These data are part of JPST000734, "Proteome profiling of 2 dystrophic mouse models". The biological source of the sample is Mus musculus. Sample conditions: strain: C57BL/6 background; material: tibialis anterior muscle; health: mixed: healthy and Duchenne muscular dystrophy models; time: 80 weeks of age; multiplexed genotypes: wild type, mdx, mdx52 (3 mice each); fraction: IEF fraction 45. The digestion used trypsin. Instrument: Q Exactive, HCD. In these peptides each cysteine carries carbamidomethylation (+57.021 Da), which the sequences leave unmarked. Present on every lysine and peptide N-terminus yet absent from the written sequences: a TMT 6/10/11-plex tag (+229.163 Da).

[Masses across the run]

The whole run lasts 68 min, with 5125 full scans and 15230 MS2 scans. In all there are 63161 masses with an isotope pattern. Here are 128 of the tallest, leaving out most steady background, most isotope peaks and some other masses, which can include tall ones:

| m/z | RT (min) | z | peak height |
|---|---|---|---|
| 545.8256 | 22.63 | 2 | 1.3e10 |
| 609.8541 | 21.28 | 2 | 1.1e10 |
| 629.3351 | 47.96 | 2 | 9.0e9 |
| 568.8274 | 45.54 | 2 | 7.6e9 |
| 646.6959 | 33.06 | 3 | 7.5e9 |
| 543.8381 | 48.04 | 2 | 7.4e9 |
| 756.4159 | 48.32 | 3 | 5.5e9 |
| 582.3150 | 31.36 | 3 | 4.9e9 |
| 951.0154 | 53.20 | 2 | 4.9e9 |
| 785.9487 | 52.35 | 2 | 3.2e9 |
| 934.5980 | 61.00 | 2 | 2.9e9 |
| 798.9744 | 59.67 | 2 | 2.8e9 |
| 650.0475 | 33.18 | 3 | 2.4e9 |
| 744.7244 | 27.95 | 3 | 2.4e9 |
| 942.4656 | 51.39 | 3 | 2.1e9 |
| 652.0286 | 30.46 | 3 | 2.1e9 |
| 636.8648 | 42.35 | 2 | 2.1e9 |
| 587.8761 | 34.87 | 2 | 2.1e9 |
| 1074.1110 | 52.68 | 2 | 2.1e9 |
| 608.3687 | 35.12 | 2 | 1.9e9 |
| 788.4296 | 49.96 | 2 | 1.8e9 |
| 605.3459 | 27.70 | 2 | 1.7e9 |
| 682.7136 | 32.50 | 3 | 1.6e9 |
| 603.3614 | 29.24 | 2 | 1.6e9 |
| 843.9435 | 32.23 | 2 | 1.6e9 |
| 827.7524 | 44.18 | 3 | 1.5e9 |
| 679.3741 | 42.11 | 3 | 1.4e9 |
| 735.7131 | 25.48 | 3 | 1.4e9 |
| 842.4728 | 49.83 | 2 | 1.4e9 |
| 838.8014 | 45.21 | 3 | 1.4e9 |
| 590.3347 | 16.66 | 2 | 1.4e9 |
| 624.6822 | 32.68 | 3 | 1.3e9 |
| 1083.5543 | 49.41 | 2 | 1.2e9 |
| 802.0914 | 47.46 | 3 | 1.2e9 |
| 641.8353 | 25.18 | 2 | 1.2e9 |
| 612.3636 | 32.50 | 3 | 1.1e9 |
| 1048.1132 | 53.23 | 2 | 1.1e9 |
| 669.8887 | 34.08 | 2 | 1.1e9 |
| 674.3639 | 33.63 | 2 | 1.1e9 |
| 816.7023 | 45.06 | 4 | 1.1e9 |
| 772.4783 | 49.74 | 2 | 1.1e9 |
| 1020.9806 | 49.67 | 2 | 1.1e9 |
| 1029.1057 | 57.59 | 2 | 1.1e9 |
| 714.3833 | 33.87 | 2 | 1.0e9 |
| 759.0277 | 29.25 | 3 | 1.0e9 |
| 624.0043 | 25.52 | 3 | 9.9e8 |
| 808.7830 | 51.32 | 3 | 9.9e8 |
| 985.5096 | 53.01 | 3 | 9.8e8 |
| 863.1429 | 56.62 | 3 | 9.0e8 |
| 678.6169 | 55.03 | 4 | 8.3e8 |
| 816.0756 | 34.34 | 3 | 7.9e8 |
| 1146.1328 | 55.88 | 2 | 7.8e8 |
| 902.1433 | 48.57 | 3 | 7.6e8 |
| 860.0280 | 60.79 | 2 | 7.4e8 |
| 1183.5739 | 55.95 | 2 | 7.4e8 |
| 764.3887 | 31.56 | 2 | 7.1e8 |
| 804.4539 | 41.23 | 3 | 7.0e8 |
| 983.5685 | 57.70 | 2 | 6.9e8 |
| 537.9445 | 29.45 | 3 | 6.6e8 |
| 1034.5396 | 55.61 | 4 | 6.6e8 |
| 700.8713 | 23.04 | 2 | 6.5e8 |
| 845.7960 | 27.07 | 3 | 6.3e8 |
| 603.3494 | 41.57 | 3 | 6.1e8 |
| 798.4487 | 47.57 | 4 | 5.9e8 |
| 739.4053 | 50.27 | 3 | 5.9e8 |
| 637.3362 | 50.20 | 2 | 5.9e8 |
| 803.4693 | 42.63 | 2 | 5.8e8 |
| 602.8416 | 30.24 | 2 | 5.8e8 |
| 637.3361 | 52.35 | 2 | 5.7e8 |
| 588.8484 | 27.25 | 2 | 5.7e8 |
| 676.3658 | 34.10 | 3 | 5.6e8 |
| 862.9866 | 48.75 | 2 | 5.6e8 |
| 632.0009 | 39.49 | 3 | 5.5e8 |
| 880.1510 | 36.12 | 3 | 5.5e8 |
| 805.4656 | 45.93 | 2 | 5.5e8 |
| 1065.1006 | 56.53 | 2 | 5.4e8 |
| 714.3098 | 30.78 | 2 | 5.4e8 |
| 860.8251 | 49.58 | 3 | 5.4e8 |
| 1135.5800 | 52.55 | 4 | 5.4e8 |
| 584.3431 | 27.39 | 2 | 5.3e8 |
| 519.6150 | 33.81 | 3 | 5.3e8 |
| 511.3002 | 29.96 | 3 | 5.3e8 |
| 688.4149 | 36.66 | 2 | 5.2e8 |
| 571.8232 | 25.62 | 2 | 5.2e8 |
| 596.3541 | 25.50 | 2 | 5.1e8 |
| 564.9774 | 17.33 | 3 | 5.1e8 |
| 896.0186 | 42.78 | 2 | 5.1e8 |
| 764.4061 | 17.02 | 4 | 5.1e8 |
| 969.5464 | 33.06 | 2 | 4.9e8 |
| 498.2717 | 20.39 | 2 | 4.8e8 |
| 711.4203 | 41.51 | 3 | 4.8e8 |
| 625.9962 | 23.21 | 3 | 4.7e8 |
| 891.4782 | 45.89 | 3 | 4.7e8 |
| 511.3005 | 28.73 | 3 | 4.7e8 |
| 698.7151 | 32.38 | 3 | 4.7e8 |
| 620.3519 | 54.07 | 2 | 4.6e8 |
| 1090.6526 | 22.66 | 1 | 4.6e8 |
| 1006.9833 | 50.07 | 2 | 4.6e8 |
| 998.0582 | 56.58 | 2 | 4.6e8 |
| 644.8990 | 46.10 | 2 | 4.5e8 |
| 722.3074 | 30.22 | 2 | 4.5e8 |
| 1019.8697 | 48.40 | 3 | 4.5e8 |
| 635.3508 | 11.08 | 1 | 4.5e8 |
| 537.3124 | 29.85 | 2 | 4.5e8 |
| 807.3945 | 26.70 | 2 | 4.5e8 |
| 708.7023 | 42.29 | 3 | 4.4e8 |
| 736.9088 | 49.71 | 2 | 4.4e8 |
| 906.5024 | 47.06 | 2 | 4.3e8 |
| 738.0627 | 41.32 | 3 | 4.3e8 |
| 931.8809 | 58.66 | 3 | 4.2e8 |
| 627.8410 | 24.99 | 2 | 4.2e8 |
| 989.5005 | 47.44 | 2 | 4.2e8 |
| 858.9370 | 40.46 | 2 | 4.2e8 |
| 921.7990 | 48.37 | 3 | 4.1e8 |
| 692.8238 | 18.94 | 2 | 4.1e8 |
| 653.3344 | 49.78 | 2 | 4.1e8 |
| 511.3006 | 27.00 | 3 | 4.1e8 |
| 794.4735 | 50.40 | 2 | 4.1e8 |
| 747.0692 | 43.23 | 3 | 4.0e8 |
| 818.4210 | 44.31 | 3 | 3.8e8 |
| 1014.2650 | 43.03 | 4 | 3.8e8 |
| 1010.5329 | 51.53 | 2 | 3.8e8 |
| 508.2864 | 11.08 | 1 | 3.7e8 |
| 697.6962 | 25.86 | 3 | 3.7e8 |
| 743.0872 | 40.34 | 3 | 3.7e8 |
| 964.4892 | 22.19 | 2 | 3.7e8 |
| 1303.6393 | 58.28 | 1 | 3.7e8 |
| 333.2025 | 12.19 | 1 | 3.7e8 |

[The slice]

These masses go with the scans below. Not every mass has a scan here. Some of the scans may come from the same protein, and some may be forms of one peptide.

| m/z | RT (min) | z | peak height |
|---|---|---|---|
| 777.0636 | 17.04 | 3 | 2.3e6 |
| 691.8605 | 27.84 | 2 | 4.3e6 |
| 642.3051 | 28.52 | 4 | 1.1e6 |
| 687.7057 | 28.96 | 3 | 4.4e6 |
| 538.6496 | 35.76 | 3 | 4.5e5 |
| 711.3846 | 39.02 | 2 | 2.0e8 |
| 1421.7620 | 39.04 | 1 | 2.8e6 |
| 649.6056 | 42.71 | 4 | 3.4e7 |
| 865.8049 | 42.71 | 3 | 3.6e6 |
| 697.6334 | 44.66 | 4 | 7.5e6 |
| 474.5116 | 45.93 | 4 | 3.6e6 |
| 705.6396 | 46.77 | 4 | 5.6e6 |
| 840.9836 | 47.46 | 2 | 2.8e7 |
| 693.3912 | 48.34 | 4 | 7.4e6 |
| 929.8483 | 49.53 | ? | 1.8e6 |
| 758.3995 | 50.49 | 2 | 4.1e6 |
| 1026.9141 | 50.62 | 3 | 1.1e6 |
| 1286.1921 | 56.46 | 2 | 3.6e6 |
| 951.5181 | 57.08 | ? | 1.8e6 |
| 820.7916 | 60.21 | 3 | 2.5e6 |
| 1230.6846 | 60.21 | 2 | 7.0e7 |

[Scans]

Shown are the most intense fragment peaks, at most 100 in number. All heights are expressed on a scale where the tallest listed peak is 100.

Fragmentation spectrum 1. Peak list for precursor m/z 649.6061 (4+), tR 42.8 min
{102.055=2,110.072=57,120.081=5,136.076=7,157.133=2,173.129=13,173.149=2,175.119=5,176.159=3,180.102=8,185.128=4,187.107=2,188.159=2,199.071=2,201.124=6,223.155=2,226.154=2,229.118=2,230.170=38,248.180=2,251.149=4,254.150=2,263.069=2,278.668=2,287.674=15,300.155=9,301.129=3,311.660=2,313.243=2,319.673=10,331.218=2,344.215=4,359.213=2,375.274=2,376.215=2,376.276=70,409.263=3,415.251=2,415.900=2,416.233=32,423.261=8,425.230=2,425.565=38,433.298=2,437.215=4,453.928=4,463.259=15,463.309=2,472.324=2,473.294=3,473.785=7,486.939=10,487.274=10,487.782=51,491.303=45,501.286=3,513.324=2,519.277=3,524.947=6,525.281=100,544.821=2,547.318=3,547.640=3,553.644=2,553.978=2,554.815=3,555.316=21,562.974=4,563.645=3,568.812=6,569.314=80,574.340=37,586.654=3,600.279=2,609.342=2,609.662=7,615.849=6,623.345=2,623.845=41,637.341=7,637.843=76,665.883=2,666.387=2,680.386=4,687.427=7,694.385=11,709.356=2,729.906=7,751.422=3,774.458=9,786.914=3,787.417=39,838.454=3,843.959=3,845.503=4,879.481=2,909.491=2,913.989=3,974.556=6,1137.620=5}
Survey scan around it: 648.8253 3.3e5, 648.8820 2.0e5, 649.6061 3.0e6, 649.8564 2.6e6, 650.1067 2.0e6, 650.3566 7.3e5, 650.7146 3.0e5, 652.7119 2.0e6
Shortlist: {"EKEEYHLADLASLM[Oxidation]DK": "99%"}
From: Small ribosomal subunit protein mS27 (Mrps27, Q8BK72)
Assignments: 102.06 = imm(E), 110.07 = imm(H), 136.08 = imm(Y), 157.13 = internal-LA-CO, 173.13 = internal-SL-CO, 185.13 = internal-LA, 201.12 = internal-SL, 223.16 = internal-HL-CO, 229.12 = internal-DL, 230.17 = whole tag, 251.15 = internal-HL, 263.07 = internal-M[Oxidation]D, 287.67 = y3-CH4SO 2+, 300.16 = internal-LAD, 301.13 = internal-YH, 319.67 = y3 2+, 331.22 = a1, 344.22 = y4-CH4SO 2+, 359.21 = b1, 376.22 = y4 2+, 376.28 = y1, 423.26 = b3 2+, 425.57 = b6 3+, 437.22 = internal-HLAD, 463.26 = b7 3+, 473.29 = y2-H2O, 486.94 = b8 3+, 487.27 = b8 3+ isotope, 487.78 = b4 2+, 491.30 = y2, 525.28 = b9 3+, 562.97 = b10 3+, 569.31 = b5 2+, 574.34 = y3-CH4SO, 586.65 = b11 3+, 637.84 = b6 2+, 687.43 = y4-CH4SO, 694.39 = b7 2+, 729.91 = b8 2+, 751.42 = y4, 774.46 = y5-CH4SO, 787.42 = b9 2+, 838.45 = y5, 843.96 = b10 2+, 879.48 = b11 2+, 909.49 = y6, 913.99 = b12-H2O 2+, 974.56 = b4, 1137.62 = b5

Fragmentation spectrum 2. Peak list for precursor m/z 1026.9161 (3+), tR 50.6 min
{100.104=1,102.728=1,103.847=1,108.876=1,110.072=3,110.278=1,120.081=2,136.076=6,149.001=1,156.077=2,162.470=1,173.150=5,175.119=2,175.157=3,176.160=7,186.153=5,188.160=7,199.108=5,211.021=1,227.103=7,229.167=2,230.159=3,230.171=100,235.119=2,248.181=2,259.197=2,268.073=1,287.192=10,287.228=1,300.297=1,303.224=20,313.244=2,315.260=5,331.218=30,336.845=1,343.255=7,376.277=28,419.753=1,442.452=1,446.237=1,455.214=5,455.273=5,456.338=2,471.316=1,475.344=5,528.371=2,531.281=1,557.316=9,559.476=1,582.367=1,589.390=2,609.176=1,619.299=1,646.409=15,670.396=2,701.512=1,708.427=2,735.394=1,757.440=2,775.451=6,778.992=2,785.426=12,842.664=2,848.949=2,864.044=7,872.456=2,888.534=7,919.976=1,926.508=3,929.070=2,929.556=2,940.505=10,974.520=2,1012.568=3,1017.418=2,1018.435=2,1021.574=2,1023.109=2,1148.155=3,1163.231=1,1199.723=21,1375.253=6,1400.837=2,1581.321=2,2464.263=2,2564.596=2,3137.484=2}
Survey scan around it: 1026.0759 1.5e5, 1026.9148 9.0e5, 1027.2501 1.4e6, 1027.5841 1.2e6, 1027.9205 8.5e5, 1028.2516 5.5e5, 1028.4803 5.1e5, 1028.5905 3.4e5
Shortlist: {"TPEIDSYSTEGLKPTLLEGNVK": "99%"}
From: ATP-dependent translocase ABCB1 (Abcb1b, P06795)
Assignments: 136.08 = imm(Y), 199.11 = internal-PT, 227.10 = internal-PE, 230.17 = whole tag, 303.22 = a1, 331.22 = b1, 376.28 = y1, 455.21 = internal-PEID, 475.34 = y2, 528.37 = internal-GLK, 557.32 = b3, 589.39 = y3, 646.41 = y4, 670.40 = b4, 757.44 = y5-H2O, 775.45 = y5, 778.99 = y10 2+, 785.43 = b5, 864.04 = y12 2+, 872.46 = b6, 888.53 = y6, 940.51 = b13 2+, 1199.72 = y9

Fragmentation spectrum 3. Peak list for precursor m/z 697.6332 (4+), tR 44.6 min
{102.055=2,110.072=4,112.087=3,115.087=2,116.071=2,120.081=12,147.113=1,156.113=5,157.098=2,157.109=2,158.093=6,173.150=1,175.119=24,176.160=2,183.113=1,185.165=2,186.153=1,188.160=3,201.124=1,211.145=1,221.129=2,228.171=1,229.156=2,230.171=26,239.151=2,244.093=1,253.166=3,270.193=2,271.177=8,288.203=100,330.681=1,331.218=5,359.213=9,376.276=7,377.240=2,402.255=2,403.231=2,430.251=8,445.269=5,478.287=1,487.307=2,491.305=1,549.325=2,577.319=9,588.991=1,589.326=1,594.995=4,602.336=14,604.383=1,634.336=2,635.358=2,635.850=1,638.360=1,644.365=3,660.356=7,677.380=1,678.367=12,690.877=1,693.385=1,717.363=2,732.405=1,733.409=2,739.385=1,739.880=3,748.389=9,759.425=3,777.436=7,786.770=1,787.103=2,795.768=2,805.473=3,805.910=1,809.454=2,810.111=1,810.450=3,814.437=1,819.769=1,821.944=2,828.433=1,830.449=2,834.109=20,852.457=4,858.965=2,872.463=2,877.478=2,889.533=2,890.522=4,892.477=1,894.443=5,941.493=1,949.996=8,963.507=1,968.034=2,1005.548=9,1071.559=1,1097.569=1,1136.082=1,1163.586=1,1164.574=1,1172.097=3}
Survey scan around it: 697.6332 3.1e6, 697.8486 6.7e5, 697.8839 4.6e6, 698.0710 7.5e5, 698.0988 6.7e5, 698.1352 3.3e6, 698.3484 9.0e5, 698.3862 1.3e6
Shortlist: unassigned

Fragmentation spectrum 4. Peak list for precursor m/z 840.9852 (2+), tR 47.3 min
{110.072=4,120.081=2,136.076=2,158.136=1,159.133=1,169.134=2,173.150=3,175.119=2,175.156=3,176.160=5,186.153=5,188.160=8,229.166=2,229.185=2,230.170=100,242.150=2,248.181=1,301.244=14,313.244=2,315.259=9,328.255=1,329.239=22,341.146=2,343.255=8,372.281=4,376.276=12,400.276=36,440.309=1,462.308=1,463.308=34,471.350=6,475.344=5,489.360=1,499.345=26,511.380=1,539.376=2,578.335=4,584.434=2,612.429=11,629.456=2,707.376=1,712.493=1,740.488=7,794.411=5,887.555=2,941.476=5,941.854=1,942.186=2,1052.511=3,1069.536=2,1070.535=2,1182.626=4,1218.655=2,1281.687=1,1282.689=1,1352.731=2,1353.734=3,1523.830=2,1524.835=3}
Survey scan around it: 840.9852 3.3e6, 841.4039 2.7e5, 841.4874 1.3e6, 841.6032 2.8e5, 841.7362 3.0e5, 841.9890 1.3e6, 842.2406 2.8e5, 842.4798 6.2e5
Shortlist: {"VAVIQFSEDSK": "99%"}
From: Collagen alpha-3(VI) chain (Col6a3, E9PWQ3)
Assignments: 120.08 = imm(F), 230.17 = whole tag, 242.15 = internal-IQ, 301.24 = a1, 329.24 = b1, 372.28 = a2, 376.28 = y1, 400.28 = b2, 463.31 = y2, 471.35 = a3, 499.35 = b3, 578.34 = y3, 584.43 = a4, 612.43 = b4, 707.38 = y4, 712.49 = a5, 740.49 = b5, 794.41 = y5, 887.56 = b6, 941.48 = y6, 1052.51 = y7-NH3, 1069.54 = y7, 1182.63 = y8, 1218.66 = b9, 1281.69 = y9, 1282.69 = y9 isotope, 1352.73 = y10, 1353.73 = y10 isotope

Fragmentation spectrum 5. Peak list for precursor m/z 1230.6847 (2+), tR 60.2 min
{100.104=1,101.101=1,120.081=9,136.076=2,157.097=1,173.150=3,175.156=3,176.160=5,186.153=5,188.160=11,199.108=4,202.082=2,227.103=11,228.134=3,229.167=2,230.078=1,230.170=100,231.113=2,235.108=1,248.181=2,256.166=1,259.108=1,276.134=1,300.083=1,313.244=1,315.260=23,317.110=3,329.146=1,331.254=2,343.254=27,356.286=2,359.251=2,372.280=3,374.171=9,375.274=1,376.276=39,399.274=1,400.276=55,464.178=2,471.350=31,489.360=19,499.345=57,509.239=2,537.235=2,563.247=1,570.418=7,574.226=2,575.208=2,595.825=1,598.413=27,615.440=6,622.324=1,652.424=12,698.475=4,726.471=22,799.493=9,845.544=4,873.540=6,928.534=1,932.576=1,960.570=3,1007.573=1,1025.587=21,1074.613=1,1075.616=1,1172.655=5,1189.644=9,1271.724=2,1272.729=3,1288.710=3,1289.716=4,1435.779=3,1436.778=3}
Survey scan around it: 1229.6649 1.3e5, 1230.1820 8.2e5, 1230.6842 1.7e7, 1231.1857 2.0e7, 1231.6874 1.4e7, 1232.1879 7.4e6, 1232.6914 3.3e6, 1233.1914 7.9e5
Shortlist: {"IGVVQFSNDVFPEFYLK": "99%"}
From: Collagen alpha-3(VI) chain (Col6a3, E9PWQ3)
Assignments: 120.08 = imm(F), 136.08 = imm(Y), 157.10 = internal-GV, 199.11 = internal-PE-CO, 202.08 = internal-SN, 227.10 = internal-PE, 228.13 = internal-VQ, 230.08 = internal-ND, 230.17 = whole tag, 235.11 = internal-FS, 256.17 = internal-GVV, 276.13 = internal-QF, 315.26 = a1, 317.11 = internal-SND, 329.15 = internal-NDV, 343.25 = b1, 359.25 = y1-NH3, 372.28 = a2, 374.17 = internal-FPE, 376.28 = y1, 400.28 = b2, 464.18 = internal-FSND, 471.35 = a3, 489.36 = y2, 499.35 = b3, 537.24 = internal-PEFY, 570.42 = a4, 598.41 = b4, 652.42 = y3, 698.48 = a5, 726.47 = b5, 799.49 = y4, 845.54 = a6, 873.54 = b6, 928.53 = y5, 932.58 = a7, 960.57 = b7, 1007.57 = y6-H2O, 1025.59 = y6, 1074.61 = b8, 1075.62 = b8 isotope, 1172.66 = y7, 1189.64 = b9, 1271.72 = y8, 1272.73 = y8 isotope, 1288.71 = b10, 1289.72 = b10 isotope, 1435.78 = b11, 1436.78 = b11 isotope

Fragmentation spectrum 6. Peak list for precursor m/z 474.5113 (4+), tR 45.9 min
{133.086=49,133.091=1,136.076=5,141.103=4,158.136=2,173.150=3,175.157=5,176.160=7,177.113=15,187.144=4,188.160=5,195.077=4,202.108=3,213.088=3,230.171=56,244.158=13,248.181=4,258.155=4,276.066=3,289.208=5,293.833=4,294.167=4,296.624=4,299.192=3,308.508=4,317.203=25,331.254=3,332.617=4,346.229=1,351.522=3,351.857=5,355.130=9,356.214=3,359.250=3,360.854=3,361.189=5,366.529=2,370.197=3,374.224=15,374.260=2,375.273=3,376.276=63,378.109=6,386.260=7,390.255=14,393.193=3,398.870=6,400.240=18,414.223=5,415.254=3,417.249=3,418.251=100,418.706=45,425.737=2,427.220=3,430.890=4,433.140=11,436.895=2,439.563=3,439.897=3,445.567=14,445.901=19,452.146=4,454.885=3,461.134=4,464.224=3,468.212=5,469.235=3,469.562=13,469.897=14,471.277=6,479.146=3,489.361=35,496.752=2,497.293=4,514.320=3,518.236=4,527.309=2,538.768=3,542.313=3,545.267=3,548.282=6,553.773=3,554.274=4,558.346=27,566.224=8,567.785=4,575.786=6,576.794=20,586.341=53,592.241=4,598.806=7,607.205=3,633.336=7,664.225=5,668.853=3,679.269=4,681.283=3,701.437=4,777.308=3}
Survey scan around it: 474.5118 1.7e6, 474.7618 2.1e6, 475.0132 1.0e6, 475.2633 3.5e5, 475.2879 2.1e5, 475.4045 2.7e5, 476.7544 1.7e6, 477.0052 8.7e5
Shortlist: {"STPAITLENPDIK + a calcium ion in place of two protons (+37.947 Da) (site open)": "90%"}
From: NADH-cytochrome b5 reductase 3 (Cyb5r3, Q9DCN2)
Assignments: 230.17 = whole tag, 289.21 = a1, 317.20 = b1, 359.25 = y1-NH3, 361.19 = y4-H2O 2+, 370.20 = y4 2+, 376.28 = y1, 390.26 = a2, 400.24 = b2-H2O, 418.25 = b2, 418.71 = y5-NH3 2+, 427.22 = y5 2+, 489.36 = y2, 497.29 = b3-H2O, 548.28 = y7 2+, 558.35 = a4, 586.34 = b4, 598.81 = y8 2+

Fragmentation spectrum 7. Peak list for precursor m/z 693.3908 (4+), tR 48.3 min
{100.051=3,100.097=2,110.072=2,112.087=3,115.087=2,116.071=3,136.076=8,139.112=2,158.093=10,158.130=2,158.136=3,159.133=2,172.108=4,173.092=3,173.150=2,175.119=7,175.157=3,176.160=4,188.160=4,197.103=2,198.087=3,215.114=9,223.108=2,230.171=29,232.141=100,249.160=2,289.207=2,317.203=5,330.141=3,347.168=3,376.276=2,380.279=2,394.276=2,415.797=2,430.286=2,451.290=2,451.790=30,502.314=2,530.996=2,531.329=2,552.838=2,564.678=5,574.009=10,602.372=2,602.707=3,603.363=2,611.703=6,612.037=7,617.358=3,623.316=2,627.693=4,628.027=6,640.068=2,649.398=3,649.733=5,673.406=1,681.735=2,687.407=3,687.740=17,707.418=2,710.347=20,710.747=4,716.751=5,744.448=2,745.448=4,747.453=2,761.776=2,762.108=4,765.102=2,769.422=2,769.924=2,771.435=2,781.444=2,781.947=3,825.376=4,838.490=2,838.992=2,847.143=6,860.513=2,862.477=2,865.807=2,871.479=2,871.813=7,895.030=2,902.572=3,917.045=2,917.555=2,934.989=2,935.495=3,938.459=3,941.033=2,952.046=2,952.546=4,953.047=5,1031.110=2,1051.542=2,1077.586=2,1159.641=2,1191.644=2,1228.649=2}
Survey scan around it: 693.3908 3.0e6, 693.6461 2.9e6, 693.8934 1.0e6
Shortlist: {"SLKDTTEKELLDSYIDGR": "99%"}
From: Prothrombin (F2, P19221)
Assignments: 112.09 = imm(R-NH3), 136.08 = imm(Y), 158.09 = y1-NH3, 175.12 = y1, 215.11 = y2-NH3, 230.17 = whole tag, 232.14 = y2, 289.21 = a1, 317.20 = b1, 330.14 = y3-NH3, 347.17 = y3, 394.28 = b3 2+, 430.29 = b2, 451.79 = b4 2+, 502.31 = b5 2+, 531.00 = b8 3+, 531.33 = b8 3+ isotope, 552.84 = b6 2+, 574.01 = b9 3+, 611.70 = b10 3+, 612.04 = b10 3+ isotope, 617.36 = b7 2+, 623.32 = y5, 649.40 = b11 3+, 649.73 = b11 3+ isotope, 687.74 = b12 3+, 710.35 = y6, 716.75 = b13 3+, 769.42 = y11 2+, 769.92 = y11 2+ isotope, 825.38 = y7, 847.14 = b16 3+, 860.51 = b9 2+, 902.57 = b4, 917.05 = b10 2+, 934.99 = y14 2+, 935.50 = y14 2+ isotope, 938.46 = y8, 1031.11 = b12 2+, 1051.54 = y9

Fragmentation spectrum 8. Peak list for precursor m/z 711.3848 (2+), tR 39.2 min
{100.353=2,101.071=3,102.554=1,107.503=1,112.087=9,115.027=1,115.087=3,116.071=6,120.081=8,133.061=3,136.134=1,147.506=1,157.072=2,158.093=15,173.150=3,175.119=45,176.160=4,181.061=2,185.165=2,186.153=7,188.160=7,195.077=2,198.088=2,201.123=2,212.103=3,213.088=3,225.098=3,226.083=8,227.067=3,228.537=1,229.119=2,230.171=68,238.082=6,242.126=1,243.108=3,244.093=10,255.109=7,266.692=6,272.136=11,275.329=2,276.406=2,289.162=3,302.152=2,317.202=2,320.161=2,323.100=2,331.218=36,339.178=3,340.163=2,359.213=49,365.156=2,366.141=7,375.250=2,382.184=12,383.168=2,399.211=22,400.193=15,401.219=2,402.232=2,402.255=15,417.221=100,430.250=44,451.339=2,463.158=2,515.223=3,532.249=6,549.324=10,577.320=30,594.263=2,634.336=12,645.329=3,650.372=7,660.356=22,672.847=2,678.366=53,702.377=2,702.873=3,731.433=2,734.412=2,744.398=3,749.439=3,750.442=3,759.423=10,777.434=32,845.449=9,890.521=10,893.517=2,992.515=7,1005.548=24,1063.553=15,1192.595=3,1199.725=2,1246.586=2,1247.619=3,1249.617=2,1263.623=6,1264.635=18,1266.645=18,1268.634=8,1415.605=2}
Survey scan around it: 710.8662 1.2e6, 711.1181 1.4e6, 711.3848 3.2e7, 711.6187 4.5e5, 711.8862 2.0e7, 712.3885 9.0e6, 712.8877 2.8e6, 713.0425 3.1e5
Shortlist: {"EAFTVIDQNR": "99%"}
From: Myosin regulatory light chain 11 (Myl11, P97457)
Assignments: 101.07 = imm(Q), 112.09 = imm(R-NH3), 120.08 = imm(F), 158.09 = y1-NH3, 175.12 = y1, 201.12 = internal-TV, 229.12 = internal-ID, 230.17 = whole tag, 243.11 = internal-QN, 244.09 = internal-DQ, 272.14 = y2-NH3, 289.16 = y2, 302.15 = internal-AFT-H2O, 320.16 = internal-AFT, 331.22 = a1, 359.21 = b1, 399.21 = y3-H2O, 400.19 = y3-NH3, 402.26 = a2, 417.22 = y3, 430.25 = b2, 515.22 = y4-NH3, 532.25 = y4, 549.32 = a3, 577.32 = b3, 645.33 = y5, 650.37 = a4, 660.36 = b4-H2O, 678.37 = b4, 702.38 = p-H2O 2+, 702.87 = p-NH3 2+, 744.40 = y6, 749.44 = a5, 759.42 = b5-H2O, 777.43 = b5, 845.45 = y7, 890.52 = b6, 992.52 = y8, 1005.55 = b7, 1063.55 = y9

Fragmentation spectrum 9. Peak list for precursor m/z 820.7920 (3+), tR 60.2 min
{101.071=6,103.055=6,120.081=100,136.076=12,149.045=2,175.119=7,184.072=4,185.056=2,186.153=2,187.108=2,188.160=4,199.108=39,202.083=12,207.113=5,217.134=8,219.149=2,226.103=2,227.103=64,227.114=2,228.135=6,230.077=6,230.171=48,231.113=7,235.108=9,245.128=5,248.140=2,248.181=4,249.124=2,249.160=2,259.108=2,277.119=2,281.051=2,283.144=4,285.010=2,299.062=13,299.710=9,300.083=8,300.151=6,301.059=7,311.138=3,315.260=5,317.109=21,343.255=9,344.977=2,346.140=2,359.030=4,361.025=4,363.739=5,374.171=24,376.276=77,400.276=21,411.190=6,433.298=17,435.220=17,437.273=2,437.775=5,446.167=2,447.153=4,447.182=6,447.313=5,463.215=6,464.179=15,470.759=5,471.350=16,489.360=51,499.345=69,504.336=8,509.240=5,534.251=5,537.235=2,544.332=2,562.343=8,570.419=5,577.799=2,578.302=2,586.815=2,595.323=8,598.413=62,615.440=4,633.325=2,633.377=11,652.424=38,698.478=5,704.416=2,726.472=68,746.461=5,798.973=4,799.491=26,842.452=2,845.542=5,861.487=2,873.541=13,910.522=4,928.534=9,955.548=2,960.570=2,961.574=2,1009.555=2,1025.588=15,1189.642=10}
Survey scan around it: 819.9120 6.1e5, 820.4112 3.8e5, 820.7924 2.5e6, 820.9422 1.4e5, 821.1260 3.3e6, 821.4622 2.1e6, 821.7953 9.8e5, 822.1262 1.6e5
Same neutral mass as scan 5, in a different charge state and at about the same time. Shared peaks include that scan's b7, b9, y1, y2, y3, y4, y5 and y6.
Shortlist: {"IGVVQFSNDVFPEFYLK": "99%"}
From: Collagen alpha-3(VI) chain (Col6a3, E9PWQ3)
Assignments: 101.07 = imm(Q), 120.08 = imm(F), 136.08 = imm(Y), 184.07 = internal-SN-H2O, 199.11 = internal-PE-CO, 202.08 = internal-SN, 207.11 = internal-FS-CO, 217.13 = internal-FP-CO, 227.10 = internal-PE, 228.14 = internal-VQ, 230.08 = internal-ND, 230.17 = whole tag, 235.11 = internal-FS, 245.13 = internal-FP, 249.12 = internal-EF-CO, 259.11 = internal-EF-H2O, 277.12 = internal-EF, 283.14 = internal-FY-CO, 311.14 = internal-FY, 315.26 = a1, 317.11 = internal-SND, 343.26 = b1, 374.17 = internal-FPE, 376.28 = y1, 400.28 = b2, 464.18 = internal-FSND, 471.35 = a3, 489.36 = y2, 499.35 = b3, 537.24 = internal-PEFY, 570.42 = a4, 598.41 = b4, 652.42 = y3, 698.48 = a5, 726.47 = b5, 799.49 = y4, 845.54 = a6, 873.54 = b6, 910.52 = y5-H2O, 928.53 = y5, 960.57 = b7, 961.57 = b7 isotope, 1025.59 = y6, 1189.64 = b9

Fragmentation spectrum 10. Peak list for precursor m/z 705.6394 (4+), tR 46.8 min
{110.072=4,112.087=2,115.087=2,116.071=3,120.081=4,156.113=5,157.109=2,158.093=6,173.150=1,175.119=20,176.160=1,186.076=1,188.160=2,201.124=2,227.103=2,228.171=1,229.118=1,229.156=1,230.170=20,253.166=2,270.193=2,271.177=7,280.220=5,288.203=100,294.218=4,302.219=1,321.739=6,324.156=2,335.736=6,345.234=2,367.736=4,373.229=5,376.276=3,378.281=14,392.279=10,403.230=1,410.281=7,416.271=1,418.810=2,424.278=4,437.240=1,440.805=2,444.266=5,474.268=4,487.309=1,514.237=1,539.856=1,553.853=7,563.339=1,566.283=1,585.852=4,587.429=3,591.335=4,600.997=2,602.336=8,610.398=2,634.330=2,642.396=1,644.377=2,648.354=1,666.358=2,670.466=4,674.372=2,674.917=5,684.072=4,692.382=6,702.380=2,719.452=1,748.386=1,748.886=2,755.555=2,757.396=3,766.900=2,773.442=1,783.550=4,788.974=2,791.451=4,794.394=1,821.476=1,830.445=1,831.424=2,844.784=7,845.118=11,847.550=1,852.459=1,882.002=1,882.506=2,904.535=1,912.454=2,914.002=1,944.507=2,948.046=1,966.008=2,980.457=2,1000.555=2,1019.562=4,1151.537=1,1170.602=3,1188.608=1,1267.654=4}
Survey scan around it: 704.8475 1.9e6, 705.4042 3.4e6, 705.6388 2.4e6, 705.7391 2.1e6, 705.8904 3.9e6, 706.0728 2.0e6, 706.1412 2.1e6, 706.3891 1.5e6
Shortlist: {"E[Methyl]AFTVIDQNRDGIIDKEDLR": "90%"}
From: Myosin regulatory light chain 11 (Myl11, P97457)
Assignments: 112.09 = imm(R-NH3), 120.08 = imm(F), 157.11 = y1-H2O, 158.09 = y1-NH3, 175.12 = y1, 201.12 = internal-TV, 229.12 = internal-ID, 230.17 = whole tag, 270.19 = y2-H2O, 271.18 = y2-NH3, 288.20 = y2, 345.23 = a1, 373.23 = b1, 403.23 = y3, 416.27 = a2, 444.27 = b2, 487.31 = internal-KE, 514.24 = internal-DQNR, 563.34 = a3, 591.34 = b3, 601.00 = y13 3+, 602.34 = internal-DKE, 644.38 = y9 2+, 674.37 = b4-H2O, 692.38 = b4, 766.90 = b11 2+, 773.44 = b5-H2O, 791.45 = b5, 844.78 = b18 3+, 845.12 = b18 3+ isotope, 904.54 = b6, 966.01 = b15 2+, 1019.56 = b7

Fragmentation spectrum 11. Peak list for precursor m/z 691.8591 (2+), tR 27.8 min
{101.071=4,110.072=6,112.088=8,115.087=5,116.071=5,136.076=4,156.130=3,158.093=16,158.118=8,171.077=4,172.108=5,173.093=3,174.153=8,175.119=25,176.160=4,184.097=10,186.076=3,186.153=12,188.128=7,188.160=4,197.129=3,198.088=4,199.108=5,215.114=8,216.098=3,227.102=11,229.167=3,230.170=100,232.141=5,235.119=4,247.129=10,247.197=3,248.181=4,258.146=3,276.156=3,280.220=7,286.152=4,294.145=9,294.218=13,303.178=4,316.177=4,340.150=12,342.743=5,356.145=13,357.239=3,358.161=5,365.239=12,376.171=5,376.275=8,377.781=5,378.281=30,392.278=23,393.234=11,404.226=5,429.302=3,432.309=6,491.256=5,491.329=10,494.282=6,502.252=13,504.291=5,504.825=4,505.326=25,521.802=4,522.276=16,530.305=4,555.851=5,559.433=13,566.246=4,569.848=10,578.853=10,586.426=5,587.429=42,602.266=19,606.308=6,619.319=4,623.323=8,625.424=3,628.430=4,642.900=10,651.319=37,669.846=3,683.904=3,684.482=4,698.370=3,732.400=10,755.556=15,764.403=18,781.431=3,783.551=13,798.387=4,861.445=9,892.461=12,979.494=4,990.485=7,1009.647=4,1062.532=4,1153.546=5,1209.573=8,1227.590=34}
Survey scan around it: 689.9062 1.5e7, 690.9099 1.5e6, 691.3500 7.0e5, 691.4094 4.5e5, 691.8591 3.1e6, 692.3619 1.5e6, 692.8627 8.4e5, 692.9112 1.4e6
Shortlist: {"YEELQSTAGR": "75%", "another sequence or form": "25%"}
Assignments: 101.07 = imm(Q), 112.09 = imm(R-NH3), 136.08 = imm(Y), 158.09 = y1-NH3, 175.12 = y1, 215.11 = y2-NH3, 230.17 = whole tag, 232.14 = y2, 286.15 = y3-NH3, 303.18 = y3, 365.24 = a1, 393.23 = b1, 404.23 = y4, 491.26 = y5, 494.28 = a2, 522.28 = b2, 619.32 = y6, 623.32 = a3, 651.32 = b3, 732.40 = y7, 764.40 = b4, 861.45 = y8, 892.46 = b5, 979.49 = b6, 990.49 = y9, 1062.53 = b7-H2O

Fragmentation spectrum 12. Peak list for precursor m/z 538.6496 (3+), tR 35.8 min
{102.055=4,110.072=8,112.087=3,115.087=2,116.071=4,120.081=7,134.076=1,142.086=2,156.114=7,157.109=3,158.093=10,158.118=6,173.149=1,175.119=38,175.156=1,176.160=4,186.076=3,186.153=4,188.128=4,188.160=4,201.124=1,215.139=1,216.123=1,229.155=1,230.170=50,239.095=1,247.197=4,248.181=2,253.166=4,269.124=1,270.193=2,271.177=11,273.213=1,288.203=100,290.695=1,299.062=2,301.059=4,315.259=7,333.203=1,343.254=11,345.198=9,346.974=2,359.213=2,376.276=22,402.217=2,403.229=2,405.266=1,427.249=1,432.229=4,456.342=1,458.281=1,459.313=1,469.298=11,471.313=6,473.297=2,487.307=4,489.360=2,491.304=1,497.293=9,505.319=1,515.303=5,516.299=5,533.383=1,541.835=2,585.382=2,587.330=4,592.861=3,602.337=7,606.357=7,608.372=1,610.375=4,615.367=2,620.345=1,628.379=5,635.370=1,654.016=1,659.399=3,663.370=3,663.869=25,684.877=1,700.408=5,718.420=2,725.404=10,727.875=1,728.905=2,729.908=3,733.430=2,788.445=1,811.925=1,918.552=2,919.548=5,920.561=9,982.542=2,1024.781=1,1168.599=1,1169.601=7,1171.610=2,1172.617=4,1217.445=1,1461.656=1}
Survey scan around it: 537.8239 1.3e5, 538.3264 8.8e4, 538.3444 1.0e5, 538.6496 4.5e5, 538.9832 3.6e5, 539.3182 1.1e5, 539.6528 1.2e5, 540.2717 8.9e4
Compared with scan 10, this peptide measures about 1205.60 Da lighter. The peaks in common include that scan's y1, y2 and y3.
Shortlist: {"DGIID[Dehydrated]KEDLR": "80%", "another sequence or form": "20%"}
From: Myosin regulatory light chain 11 (Myl11, P97457), if the peptide is right
Assignments: 102.06 = imm(E), 112.09 = imm(R-NH3), 157.11 = y1-H2O, 158.09 = y1-NH3, 175.12 = y1, 230.17 = whole tag, 270.19 = y2-H2O, 271.18 = y2-NH3, 288.20 = y2, 345.20 = b1, 402.22 = b2, 403.23 = y3, 487.31 = a3, 497.29 = b3-H2O, 515.30 = b3, 541.84 = b6 2+, 602.34 = internal-KED, 606.36 = b7 2+, 610.38 = b4-H2O, 635.37 = y9 2+, 663.87 = b8 2+, 725.40 = b5

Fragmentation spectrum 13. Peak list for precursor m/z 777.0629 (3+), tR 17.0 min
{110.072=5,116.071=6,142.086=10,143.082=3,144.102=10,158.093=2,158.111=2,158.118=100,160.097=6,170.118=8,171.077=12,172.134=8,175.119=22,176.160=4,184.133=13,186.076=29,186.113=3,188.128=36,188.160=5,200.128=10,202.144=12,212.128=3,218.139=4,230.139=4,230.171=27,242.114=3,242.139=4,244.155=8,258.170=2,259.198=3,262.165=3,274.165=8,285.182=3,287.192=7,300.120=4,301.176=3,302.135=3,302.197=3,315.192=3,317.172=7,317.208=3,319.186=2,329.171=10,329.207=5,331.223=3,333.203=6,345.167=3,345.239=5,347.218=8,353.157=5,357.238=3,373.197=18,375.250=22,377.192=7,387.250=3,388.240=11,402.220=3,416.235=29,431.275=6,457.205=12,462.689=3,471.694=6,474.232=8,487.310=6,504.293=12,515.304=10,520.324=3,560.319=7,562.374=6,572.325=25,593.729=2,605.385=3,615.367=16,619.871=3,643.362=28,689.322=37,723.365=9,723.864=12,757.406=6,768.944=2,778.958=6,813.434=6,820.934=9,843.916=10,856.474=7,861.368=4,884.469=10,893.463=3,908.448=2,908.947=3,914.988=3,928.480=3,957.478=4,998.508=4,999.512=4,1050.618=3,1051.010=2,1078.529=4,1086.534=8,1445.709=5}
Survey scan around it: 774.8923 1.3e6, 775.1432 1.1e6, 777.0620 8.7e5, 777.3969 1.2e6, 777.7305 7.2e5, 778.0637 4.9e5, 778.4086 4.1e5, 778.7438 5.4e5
Shortlist: {"GEVGAP[Oxidation]GAP[Oxidation]GGKGDSGAP[Oxidation]GER": "75%", "another sequence or form": "25%"}
From: Collagen alpha-1(III) chain (Col3a1, P08121), if the peptide is right
Assignments: 158.09 = y1-NH3, 175.12 = y1, 230.17 = whole tag, 242.11 = internal-GAP[Oxidation], 259.20 = a1, 287.19 = b1, 300.12 = internal-P[Oxidation]GE, 345.17 = y7 2+, 388.24 = a2, 416.24 = b2, 457.21 = y4-NH3, 474.23 = y4, 487.31 = a3, 515.30 = b3, 572.33 = b4, 615.37 = a5, 643.36 = b5, 689.32 = y7, 723.37 = y13 2+, 723.86 = y13 2+ isotope, 757.41 = internal-P[Oxidation]GGKGD, 813.43 = b7, 820.93 = b14 2+, 843.92 = y16 2+, 856.47 = a8, 861.37 = y9, 884.47 = b8, 928.48 = b17 2+, 957.48 = y19 2+, 1445.71 = y13

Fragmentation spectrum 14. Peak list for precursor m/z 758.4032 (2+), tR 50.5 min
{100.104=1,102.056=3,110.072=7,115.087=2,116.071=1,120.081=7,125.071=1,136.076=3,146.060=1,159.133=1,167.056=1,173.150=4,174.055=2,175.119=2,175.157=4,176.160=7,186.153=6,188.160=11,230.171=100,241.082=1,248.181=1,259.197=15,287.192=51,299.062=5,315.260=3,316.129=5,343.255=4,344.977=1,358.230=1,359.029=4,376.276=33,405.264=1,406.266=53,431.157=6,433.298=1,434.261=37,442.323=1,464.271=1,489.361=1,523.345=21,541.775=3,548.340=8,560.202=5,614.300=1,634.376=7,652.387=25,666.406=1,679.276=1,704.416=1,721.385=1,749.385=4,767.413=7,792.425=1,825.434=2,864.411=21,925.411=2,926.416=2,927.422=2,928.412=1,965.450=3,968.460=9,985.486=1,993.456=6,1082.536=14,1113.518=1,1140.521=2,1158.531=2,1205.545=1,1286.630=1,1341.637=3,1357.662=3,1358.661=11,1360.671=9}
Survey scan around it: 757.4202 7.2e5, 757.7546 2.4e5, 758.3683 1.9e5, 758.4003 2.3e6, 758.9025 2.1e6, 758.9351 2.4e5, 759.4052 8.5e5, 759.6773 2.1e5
Shortlist: {"GFPW[Dioxidation]DEFK": "90%"}
From: FAS-associated factor 1 (Faf1, P54731)
Assignments: 102.06 = imm(E), 120.08 = imm(F), 230.17 = whole tag, 259.20 = a1, 287.19 = b1, 316.13 = internal-PW[Dioxidation], 376.28 = y1, 406.27 = a2, 431.16 = internal-PW[Dioxidation]D, 434.26 = b2, 523.35 = y2, 541.78 = y6 2+, 560.20 = internal-PW[Dioxidation]DE, 634.38 = y3-H2O, 652.39 = y3, 721.39 = a4, 749.39 = b4, 767.41 = y4, 864.41 = b5, 968.46 = y5-NH3, 985.49 = y5, 993.46 = b6, 1082.54 = y6, 1140.52 = b7

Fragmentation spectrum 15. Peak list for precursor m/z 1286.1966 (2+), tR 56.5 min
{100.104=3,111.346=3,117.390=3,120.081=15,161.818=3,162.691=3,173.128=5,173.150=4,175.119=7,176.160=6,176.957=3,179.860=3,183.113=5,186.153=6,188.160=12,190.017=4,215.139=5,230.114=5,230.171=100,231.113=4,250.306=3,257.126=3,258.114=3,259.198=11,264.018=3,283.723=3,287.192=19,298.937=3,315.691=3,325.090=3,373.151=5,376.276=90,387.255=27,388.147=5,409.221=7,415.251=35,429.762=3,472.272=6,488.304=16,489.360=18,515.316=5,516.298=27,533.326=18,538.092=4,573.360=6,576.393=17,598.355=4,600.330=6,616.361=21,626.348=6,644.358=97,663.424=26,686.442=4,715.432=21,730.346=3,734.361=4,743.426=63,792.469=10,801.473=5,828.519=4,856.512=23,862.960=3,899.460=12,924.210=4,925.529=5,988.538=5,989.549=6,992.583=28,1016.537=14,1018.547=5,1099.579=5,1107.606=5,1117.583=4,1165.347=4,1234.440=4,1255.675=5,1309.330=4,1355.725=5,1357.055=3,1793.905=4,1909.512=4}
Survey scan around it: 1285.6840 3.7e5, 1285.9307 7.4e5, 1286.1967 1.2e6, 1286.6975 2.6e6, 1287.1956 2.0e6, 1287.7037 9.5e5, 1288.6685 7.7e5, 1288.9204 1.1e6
Shortlist: {"GQTQVLCTVTFDSLESSIK": "99%"}
From: Polyribonucleotide nucleotidyltransferase 1, mitochondrial (Pnpt1, Q8K1R3)
Assignments: 120.08 = imm(F), 230.11 = internal-QT, 230.17 = whole tag, 259.20 = a1, 287.19 = b1, 376.28 = y1, 387.26 = a2, 415.25 = b2, 488.30 = a3, 489.36 = y2, 516.30 = b3, 576.39 = y3, 616.36 = a4, 626.35 = b4-H2O, 644.36 = b4, 663.42 = y4, 715.43 = a5, 743.43 = b5, 792.47 = y5, 828.52 = a6, 856.51 = b6, 992.58 = y7, 1016.54 = b7, 1099.58 = b8-H2O, 1107.61 = y8, 1117.58 = b8, 1355.73 = y10

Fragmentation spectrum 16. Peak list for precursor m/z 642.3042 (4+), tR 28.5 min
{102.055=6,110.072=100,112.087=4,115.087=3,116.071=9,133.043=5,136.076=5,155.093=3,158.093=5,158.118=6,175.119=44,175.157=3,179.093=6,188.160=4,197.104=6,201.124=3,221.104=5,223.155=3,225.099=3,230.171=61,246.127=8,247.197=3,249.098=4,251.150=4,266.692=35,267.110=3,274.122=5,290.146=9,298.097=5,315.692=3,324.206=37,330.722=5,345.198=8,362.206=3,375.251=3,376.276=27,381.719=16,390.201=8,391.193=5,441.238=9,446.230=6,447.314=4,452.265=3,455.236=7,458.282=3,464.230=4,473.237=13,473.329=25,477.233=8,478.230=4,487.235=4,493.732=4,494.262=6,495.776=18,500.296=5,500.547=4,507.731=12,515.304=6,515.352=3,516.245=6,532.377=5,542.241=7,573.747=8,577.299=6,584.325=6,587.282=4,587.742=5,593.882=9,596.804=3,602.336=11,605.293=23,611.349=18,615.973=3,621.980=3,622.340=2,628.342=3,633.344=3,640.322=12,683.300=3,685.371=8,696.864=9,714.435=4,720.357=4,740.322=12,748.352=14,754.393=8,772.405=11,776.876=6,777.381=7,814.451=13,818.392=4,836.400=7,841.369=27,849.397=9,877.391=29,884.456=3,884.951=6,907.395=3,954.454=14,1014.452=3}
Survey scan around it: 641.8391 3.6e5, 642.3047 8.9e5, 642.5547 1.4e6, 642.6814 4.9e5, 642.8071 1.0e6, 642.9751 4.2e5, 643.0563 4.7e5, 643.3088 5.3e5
Shortlist: {"CSQE[Methyl]EHCLSSDLDDDRK": "90%"}
From: LIM and cysteine-rich domains protein 1 (Lmcd1, Q8VEE1)
Assignments: 102.06 = imm(E), 110.07 = imm(H), 112.09 = imm(R-NH3), 133.04 = imm(C(cam)), 201.12 = internal-LS, 230.17 = whole tag, 246.13 = internal-CL-CO, 249.10 = internal-EH-H2O, 266.69 = y2 2+, 267.11 = internal-EH, 274.12 = internal-CL, 298.10 = internal-HC, 315.69 = y3-NH3 2+, 324.21 = y3 2+, 362.21 = a1, 376.28 = y1, 381.72 = y4 2+, 390.20 = b1, 477.23 = b2, 495.78 = y6 2+, 507.73 = b6 2+, 515.35 = y2-NH3, 532.38 = y2, 577.30 = a3, 587.28 = b3-H2O, 587.74 = b7 2+, 596.80 = y8 2+, 605.29 = b3, 640.32 = y9 2+, 696.86 = y10 2+, 720.36 = a4, 748.35 = b4, 776.88 = y11 2+, 777.38 = y11 2+ isotope, 836.40 = y12-H2O 2+, 849.40 = a5, 877.39 = b5, 1014.45 = b6

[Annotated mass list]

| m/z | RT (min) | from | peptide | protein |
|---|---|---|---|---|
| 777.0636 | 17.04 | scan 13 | GEVGAP[Oxidation]GAP[Oxidation]GGKGDSGAP[Oxidation]GER (uncertain) | Col3a1, if the peptide is right |
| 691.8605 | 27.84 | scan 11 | YEELQSTAGR (uncertain) | - |
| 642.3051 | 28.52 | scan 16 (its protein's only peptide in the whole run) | CSQE[Methyl]EHCLSSDLDDDRK | Lmcd1 (rests on one peptide) |
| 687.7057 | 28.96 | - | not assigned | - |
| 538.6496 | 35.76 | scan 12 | DGIID[Dehydrated]KEDLR (uncertain) | Myl11, if the peptide is right |
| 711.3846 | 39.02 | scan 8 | EAFTVIDQNR | Myl11 |
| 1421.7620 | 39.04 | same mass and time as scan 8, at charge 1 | EAFTVIDQNR | Myl11 |
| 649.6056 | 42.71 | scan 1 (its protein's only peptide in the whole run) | EKEEYHLADLASLM[Oxidation]DK | Mrps27 (rests on one peptide) |
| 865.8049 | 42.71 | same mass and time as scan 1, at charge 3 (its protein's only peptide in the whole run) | EKEEYHLADLASLM[Oxidation]DK | Mrps27 (rests on one peptide) |
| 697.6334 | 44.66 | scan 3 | not assigned | - |
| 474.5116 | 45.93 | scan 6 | STPAITLENPDIK + a calcium ion in place of two protons (+37.947 Da) (site open) | Cyb5r3 |
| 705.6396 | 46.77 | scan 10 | E[Methyl]AFTVIDQNRDGIIDKEDLR | Myl11 |
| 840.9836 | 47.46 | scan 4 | VAVIQFSEDSK | Col6a3 |
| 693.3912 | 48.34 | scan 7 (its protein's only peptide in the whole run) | SLKDTTEKELLDSYIDGR | F2 (rests on one peptide) |
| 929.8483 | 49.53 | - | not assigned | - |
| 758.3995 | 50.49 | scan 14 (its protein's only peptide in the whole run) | GFPW[Dioxidation]DEFK | Faf1 (rests on one peptide) |
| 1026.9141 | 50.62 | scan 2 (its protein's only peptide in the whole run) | TPEIDSYSTEGLKPTLLEGNVK | Abcb1b (rests on one peptide) |
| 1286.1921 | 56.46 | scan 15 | GQTQVLCTVTFDSLESSIK | Pnpt1 |
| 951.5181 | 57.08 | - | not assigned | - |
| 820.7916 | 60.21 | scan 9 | IGVVQFSNDVFPEFYLK | Col6a3 |
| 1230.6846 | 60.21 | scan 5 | IGVVQFSNDVFPEFYLK | Col6a3 |

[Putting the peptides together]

- Scans 4, 5 and 9: 2 peptides of Collagen alpha-3(VI) chain (Col6a3, E9PWQ3). These scans cover residues 1268-1278 and 1472-1488 of its 3284 residues.
- Scans 8 and 10: 2 peptides of Myosin regulatory light chain 11 (Myl11, P97457). These scans cover residues 32-51 of its 169 residues. Scan 12 may belong here too.